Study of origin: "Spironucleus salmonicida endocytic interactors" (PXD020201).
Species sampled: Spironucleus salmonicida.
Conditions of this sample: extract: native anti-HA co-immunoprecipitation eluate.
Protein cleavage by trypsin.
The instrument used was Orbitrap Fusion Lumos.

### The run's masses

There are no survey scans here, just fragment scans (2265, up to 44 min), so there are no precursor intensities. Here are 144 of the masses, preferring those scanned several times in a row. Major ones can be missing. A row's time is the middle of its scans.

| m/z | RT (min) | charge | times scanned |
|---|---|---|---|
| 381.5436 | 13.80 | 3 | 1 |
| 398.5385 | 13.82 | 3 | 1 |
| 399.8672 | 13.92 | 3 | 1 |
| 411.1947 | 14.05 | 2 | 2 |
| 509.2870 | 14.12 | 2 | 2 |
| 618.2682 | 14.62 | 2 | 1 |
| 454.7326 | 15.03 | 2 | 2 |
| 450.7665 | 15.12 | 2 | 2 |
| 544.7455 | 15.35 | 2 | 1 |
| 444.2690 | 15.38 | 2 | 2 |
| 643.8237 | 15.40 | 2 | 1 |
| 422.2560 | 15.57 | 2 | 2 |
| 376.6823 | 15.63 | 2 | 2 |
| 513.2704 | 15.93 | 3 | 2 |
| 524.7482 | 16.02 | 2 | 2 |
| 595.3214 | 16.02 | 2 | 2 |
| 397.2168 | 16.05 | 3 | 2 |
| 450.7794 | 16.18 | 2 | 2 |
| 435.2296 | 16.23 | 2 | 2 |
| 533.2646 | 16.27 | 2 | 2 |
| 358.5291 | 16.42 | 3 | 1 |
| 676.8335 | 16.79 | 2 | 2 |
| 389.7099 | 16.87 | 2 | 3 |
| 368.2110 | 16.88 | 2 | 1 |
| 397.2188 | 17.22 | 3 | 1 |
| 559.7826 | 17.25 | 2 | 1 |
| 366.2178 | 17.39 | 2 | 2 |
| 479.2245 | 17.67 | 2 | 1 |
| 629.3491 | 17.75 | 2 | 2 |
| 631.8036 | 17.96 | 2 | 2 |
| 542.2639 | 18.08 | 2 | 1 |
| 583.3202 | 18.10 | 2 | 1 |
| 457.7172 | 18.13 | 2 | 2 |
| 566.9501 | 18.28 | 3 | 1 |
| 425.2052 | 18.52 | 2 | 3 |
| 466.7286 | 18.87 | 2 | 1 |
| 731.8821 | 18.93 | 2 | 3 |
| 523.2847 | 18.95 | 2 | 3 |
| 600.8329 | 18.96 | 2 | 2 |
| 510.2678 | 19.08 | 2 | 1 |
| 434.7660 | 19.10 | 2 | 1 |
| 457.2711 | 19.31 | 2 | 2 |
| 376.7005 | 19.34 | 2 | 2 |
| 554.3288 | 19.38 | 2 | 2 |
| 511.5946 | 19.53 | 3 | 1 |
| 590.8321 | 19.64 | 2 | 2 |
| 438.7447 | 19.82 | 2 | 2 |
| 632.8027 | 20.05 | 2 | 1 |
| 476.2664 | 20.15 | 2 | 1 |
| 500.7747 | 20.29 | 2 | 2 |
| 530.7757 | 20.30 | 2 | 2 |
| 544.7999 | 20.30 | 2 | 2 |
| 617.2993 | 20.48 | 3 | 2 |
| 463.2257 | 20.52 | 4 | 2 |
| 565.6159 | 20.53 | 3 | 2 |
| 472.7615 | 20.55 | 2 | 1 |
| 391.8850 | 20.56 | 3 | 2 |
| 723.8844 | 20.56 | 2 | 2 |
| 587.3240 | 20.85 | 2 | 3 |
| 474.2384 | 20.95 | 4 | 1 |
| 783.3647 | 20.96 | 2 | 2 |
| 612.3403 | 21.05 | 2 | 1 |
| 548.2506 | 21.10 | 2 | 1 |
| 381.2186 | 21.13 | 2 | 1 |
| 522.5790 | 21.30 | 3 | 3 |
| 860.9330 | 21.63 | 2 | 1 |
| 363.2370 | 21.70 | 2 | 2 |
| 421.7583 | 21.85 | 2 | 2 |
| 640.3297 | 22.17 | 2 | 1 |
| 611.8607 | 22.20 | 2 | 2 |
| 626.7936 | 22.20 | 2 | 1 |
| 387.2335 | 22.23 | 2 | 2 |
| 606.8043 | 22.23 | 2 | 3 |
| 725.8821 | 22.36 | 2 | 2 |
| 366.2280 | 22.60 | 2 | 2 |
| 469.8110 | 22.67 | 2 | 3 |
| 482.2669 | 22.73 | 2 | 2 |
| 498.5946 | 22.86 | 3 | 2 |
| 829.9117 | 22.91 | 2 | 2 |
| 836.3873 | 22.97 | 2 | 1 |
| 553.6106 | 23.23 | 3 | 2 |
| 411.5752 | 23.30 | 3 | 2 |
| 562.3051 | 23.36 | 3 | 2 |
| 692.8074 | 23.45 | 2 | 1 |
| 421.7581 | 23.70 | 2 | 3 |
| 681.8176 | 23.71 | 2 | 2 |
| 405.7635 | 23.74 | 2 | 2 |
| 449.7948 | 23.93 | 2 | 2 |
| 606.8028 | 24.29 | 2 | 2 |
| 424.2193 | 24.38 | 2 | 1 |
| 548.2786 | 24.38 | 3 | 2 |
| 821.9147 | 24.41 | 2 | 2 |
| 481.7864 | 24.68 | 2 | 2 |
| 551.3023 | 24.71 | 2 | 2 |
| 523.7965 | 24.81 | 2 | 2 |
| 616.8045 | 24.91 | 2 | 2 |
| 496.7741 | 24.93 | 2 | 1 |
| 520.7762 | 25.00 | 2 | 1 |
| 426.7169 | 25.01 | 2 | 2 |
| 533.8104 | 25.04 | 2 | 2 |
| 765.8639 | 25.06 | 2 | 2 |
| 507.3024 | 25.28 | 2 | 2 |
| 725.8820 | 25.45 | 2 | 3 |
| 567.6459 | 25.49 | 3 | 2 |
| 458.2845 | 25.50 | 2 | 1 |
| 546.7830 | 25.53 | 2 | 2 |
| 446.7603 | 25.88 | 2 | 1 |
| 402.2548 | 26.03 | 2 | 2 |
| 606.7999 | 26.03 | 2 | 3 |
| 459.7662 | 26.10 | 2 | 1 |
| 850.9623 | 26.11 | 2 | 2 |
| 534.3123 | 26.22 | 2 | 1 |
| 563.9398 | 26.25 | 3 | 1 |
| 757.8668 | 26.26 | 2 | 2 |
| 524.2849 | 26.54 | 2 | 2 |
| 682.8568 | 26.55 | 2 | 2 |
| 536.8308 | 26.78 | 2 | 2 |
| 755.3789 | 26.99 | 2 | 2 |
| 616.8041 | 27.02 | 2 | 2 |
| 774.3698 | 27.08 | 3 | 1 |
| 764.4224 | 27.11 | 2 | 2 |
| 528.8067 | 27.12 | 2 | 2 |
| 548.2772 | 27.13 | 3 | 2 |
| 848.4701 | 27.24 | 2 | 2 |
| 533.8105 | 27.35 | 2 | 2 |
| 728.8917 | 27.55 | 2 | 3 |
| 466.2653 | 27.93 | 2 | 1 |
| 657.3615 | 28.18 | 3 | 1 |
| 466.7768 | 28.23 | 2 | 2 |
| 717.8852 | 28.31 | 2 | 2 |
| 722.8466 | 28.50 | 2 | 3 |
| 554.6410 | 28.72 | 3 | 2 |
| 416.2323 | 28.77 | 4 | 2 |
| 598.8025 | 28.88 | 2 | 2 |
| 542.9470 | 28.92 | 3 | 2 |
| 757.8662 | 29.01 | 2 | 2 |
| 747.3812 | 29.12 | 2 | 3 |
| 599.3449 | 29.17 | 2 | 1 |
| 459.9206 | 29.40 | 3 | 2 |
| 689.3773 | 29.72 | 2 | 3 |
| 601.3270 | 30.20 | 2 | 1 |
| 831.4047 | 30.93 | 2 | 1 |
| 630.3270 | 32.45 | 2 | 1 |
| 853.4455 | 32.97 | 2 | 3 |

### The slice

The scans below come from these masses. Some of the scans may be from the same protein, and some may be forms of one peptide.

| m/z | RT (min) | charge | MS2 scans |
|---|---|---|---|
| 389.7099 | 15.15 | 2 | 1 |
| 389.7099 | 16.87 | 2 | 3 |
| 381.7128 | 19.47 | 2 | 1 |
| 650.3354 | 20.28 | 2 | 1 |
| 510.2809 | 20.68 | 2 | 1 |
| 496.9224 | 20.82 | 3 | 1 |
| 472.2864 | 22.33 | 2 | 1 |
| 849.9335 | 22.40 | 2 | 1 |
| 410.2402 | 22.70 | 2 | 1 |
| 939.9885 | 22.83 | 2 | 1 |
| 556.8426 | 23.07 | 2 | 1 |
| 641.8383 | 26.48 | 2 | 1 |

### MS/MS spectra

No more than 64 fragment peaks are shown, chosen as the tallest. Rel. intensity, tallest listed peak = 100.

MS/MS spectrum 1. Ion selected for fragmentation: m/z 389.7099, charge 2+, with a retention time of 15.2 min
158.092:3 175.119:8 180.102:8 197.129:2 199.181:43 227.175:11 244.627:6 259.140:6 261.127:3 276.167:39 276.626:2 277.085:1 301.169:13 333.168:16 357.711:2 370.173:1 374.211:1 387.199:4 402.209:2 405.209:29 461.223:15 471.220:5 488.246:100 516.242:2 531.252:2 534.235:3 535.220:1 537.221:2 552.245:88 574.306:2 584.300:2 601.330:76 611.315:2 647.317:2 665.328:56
Best match: no confident match

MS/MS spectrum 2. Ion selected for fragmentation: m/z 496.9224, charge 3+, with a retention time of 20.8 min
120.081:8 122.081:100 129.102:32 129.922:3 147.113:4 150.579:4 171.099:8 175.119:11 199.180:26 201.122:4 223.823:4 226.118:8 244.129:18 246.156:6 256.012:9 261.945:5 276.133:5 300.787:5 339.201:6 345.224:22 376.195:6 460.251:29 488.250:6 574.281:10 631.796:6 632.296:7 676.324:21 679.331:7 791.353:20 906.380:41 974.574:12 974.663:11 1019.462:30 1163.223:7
Best match: ILDKIDDSEDVAR (99%)
Source protein: Uncharacterized protein (SS50377_17362, V6LQM6)
What each peak is: 906.380 [y8], 1019.462 [y9], 460.251 [y4], 199.180 [a2], 345.224 [y3], 676.324 [y6], 791.353 [y7], 244.129 [int(DK)], 175.119 [y1], 574.281 [y10^2+], 632.296 [y11^2+ iso1], 679.331 [y12-H2O^2+], 631.796 [y11^2+], 246.156 [y2]

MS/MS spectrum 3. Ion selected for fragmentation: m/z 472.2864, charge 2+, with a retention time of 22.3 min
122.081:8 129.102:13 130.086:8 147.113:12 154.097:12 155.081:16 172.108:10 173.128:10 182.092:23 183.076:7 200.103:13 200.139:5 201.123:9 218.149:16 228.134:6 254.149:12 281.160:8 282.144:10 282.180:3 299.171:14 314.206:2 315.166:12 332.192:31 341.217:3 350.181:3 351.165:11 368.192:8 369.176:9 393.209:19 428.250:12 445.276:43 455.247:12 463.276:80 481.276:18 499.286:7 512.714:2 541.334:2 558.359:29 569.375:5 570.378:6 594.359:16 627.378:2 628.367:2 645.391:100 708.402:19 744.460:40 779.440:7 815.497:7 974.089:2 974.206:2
Best match: QAVSLLNAK (90%)
What each peak is: 645.391 [y6], 463.276 [precursor-H2O^2+], 445.276 [y4], 744.460 [y7], 332.192 [y3], 558.359 [y5], 182.092 [b2-H2O], 708.402 [b7-H2O], 481.276 [b5-H2O], 594.359 [b6-H2O], 218.149 [y2], 299.171 [b3], 129.102 [y1-H2O], 200.103 [b2], 428.250 [y4-NH3], 315.166 [y3-NH3], 147.113 [y1], 172.108 [a2], 282.144 [b3-NH3], 369.176 [b4-NH3], 201.123 [y2-NH3], 130.086 [y1-NH3], 368.192 [b4-H2O], 281.160 [b3-H2O], 499.286 [b5], 779.440 [b8-H2O], 183.076 [b2-NH3], 815.497 [y8], 228.134 [int(LN)], 200.139 [y2-H2O], 341.217 [int(LLN)], 628.367 [y6-NH3], 627.378 [y6-H2O], 314.206 [int(SLL)], 541.334 [y5-NH3]

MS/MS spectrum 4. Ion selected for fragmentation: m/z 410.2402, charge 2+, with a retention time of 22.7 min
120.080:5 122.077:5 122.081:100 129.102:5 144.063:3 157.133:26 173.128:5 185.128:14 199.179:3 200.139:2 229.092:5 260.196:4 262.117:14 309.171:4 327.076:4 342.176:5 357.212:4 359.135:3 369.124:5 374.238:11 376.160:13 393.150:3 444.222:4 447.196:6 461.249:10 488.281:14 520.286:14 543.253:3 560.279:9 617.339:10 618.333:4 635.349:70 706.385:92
Best match: IAFNNLK (99%)
Source protein: Uncharacterized protein (SS50377_27793, A0A9P8LKJ1)
What each peak is: 706.385 [y6], 635.349 [y5], 157.133 [a2], 262.117 [int(FN)], 185.128 [b2], 488.281 [y4], 376.160 [int(FNN)], 374.238 [y3], 560.279 [b5], 447.196 [int(AFNN)], 229.092 [int(NN)], 342.176 [int(NNL)], 129.102 [y1-H2O], 120.080 [F immonium], 260.196 [y2], 357.212 [y3-NH3], 543.253 [b5-NH3]

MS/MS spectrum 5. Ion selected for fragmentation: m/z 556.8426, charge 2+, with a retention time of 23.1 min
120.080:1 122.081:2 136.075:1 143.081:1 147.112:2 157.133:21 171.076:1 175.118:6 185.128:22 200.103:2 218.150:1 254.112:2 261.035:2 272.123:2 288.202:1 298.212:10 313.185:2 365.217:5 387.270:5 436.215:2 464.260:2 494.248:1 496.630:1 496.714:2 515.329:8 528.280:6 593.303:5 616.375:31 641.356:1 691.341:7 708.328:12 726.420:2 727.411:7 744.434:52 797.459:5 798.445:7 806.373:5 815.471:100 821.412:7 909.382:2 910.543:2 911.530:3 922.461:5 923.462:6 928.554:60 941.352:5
Best match: AIIAQTQVIR (99%)
Source protein: Uncharacterized protein (SS50377_17362, V6LQM6)
What each peak is: 815.471 [y7], 928.554 [y8], 744.434 [y6], 616.375 [y5], 185.128 [b2], 157.133 [a2], 298.212 [b3], 515.329 [y4], 798.445 [y7-NH3], 727.411 [y6-NH3], 175.118 [y1], 387.270 [y3], 797.459 [y7-H2O], 911.530 [y8-NH3], 910.543 [y8-H2O], 313.185 [int(IAQ)], 200.103 [int(AQ)], 288.202 [y2]

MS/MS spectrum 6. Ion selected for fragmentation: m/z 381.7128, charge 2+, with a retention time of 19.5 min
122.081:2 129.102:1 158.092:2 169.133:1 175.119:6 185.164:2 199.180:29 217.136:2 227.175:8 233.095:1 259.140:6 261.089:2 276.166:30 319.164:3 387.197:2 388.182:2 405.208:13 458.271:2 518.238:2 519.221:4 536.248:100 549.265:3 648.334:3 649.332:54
Best match: LISMNGK (35%) / LIMSNGK (15%)
The order of two neighbouring residues is in doubt.
Source protein: Uncharacterized protein (SS50377_18668, V6LM91), if the peptide is right
What each peak is (top candidate): 536.248 [y5], 649.332 [y6], 199.180 [a2], 227.175 [b2], 519.221 [y5-NH3], 518.238 [y5-H2O], 129.102 [y1-H2O]

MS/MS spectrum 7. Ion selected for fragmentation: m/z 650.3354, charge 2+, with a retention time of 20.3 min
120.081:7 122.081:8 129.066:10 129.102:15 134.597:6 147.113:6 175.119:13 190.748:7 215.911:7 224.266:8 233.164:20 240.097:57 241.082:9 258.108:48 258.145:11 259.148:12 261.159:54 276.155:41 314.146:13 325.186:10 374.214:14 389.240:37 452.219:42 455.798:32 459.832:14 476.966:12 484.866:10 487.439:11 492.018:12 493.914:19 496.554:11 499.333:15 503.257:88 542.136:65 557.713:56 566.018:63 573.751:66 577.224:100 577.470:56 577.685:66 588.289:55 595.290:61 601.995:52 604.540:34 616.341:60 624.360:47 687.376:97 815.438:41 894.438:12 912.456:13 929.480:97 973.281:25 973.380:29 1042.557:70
Best match: EQLNQAIEQAR (99%)
Source protein: Uncharacterized protein (SS50377_17362, V6LQM6)
What each peak is: 687.376 [y6], 929.480 [y8], 503.257 [y4], 1042.557 [y9], 616.341 [y5], 240.097 [b2-H2O], 258.108 [b2], 815.438 [y7], 374.214 [y3], 912.456 [y8-NH3], 314.146 [int(NQA)], 175.119 [y1], 241.082 [b2-NH3]

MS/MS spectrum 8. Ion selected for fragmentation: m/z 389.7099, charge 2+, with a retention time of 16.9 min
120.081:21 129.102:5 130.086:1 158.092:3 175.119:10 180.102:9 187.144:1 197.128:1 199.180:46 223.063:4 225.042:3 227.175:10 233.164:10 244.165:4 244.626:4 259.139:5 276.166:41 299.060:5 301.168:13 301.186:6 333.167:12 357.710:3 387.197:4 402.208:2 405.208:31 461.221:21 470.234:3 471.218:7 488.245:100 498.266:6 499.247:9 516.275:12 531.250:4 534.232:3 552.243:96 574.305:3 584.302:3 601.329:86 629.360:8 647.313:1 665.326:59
Best match: unidentified

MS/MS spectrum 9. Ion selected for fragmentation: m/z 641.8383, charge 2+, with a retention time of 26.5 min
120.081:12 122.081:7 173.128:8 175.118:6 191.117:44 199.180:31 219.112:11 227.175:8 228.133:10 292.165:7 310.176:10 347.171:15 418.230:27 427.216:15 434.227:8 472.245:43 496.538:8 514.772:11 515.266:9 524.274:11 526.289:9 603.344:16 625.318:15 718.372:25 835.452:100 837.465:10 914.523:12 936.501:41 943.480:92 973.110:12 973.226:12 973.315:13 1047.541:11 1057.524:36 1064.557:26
Best match: AFQTPITDVYK (99%)
Source protein: EF-hand domain-containing protein (SS50377_13902, V6LYM6)
What each peak is: 835.452 [y7], 191.117 [a2], 936.501 [y8], 418.230 [y7^2+], 1064.557 [y9], 347.171 [b3], 427.216 [int(PITD)], 625.318 [y5], 120.081 [F immonium], 524.274 [y4], 219.112 [b2], 1047.541 [y9-NH3], 310.176 [y2], 526.289 [int(PITDV)], 292.165 [y2-H2O]
Likely co-fragmented peptide: IINPQDLDSIR, charge 2, m/z 642.35; its peaks: 175.118 [y1], 227.175 [b2], 603.344 [y5], 718.372 [y6], 943.480 [y8], 1057.524 [y9]

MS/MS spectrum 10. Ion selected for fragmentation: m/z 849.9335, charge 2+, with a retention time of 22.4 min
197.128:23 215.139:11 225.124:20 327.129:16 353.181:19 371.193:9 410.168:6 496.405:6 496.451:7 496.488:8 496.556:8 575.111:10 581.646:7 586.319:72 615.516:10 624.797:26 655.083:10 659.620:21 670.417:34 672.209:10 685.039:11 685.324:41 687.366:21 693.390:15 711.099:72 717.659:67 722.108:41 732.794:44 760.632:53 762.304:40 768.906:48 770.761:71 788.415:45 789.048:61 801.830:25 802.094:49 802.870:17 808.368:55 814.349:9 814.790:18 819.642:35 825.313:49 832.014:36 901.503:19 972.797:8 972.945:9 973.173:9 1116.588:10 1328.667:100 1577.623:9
Best match: EIQPDNTITTPDNIK (90%)
Source protein: EF-hand domain-containing protein (SS50377_13902, V6LYM6)
What each peak is: 1328.667 [y12], 586.319 [y5], 788.415 [y7], 687.366 [y6], 225.124 [b2-H2O], 901.503 [y8], 353.181 [b3-H2O], 327.129 [int(PDN)], 215.139 [a2], 1116.588 [y10], 371.193 [b3]

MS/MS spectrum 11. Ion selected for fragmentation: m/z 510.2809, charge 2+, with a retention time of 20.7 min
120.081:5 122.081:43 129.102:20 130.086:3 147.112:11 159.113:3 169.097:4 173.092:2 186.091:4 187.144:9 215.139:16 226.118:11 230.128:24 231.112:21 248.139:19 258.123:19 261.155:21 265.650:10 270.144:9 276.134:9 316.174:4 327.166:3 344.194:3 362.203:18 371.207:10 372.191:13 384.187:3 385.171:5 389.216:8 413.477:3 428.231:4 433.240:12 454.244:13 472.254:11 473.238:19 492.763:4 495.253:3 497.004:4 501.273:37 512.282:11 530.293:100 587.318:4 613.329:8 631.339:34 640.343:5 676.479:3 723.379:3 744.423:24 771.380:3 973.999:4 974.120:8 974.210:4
Best match: QFLTPATNK (99%)
Source protein: Uncharacterized protein (SS50377_17362, V6LQM6)
What each peak is: 530.293 [y5], 501.273 [precursor-H2O^2+], 631.339 [y6], 744.423 [y7], 261.155 [y2], 129.102 [y1-H2O], 248.139 [a2], 473.238 [b4-NH3], 258.123 [b2-H2O], 362.203 [y3], 215.139 [int(LT)], 372.191 [b3-NH3], 433.240 [y4], 512.282 [y5-H2O], 472.254 [b4-H2O], 147.112 [y1], 265.650 [y5^2+], 371.207 [b3-H2O], 270.144 [int(TPA)], 276.134 [b2], 187.144 [int(LT-CO)], 613.329 [y6-H2O], 389.216 [b3], 120.081 [F immonium], 640.343 [b6-H2O], 169.097 [int(PA)], 587.318 [b5], 316.174 [y6^2+], 130.086 [y1-NH3], 384.187 [int(PATN)], 344.194 [y3-H2O], 173.092 [int(AT)]

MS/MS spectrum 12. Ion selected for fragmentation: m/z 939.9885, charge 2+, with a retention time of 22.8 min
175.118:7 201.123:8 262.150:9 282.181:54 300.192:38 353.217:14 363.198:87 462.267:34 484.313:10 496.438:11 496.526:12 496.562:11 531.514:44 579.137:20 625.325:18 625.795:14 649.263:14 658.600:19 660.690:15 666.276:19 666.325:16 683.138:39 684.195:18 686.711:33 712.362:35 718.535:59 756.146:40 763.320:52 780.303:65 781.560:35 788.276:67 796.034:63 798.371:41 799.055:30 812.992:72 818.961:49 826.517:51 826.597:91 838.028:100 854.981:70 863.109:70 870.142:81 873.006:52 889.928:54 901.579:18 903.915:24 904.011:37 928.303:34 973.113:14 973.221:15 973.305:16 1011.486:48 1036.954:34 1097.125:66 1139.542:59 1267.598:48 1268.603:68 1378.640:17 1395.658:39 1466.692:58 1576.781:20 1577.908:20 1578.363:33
Best match: LSVLAQQQNGQSYVTSR (99%)
Source protein: Uncharacterized protein (SS50377_17362, V6LQM6)
What each peak is: 363.198 [y3], 1268.603 [y11 iso1], 1139.542 [y10], 1466.692 [y13], 282.181 [b3-H2O], 1011.486 [y9], 1267.598 [y11], 1395.658 [y12], 300.192 [b3], 712.362 [y6], 462.267 [y4], 625.325 [y5], 1378.640 [y12-NH3], 625.795 [y11-NH3^2+], 484.313 [b5], 262.150 [y2], 201.123 [b2], 175.118 [y1]

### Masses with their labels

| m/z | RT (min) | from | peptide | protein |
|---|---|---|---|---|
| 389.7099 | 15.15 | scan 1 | unlabelled | - |
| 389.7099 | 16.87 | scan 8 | unlabelled | - |
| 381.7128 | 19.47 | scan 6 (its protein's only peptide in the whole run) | LISMNGK (only a guess) | Uncharacterized protein (V6LM91), if the peptide is right (rests on one peptide) |
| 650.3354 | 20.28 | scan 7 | EQLNQAIEQAR | Uncharacterized protein (V6LQM6) |
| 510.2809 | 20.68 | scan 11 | QFLTPATNK | Uncharacterized protein (V6LQM6) |
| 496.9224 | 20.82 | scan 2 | ILDKIDDSEDVAR | Uncharacterized protein (V6LQM6) |
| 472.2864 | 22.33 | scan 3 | QAVSLLNAK | - |
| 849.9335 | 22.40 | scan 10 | EIQPDNTITTPDNIK | EF-hand domain-containing protein (V6LYM6) |
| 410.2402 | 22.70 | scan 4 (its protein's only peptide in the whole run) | IAFNNLK | Uncharacterized protein (A0A9P8LKJ1) (rests on one peptide) |
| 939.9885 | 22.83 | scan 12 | LSVLAQQQNGQSYVTSR | Uncharacterized protein (V6LQM6) |
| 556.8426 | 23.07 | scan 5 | AIIAQTQVIR | Uncharacterized protein (V6LQM6) |
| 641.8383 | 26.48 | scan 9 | AFQTPITDVYK | EF-hand domain-containing protein (V6LYM6) |

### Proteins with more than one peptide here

- Scans 2, 5, 7, 11 and 12: 5 peptides of Uncharacterized protein (SS50377_17362, V6LQM6). These scans cover residues 369-385, 527-535, 581-593, 996-1005 and 1488-1498 of its 1610 residues.
- Scans 9 and 10: 2 peptides of EF-hand domain-containing protein (SS50377_13902, V6LYM6). These scans cover residues 322-336 and 1682-1692 of its 1831 residues.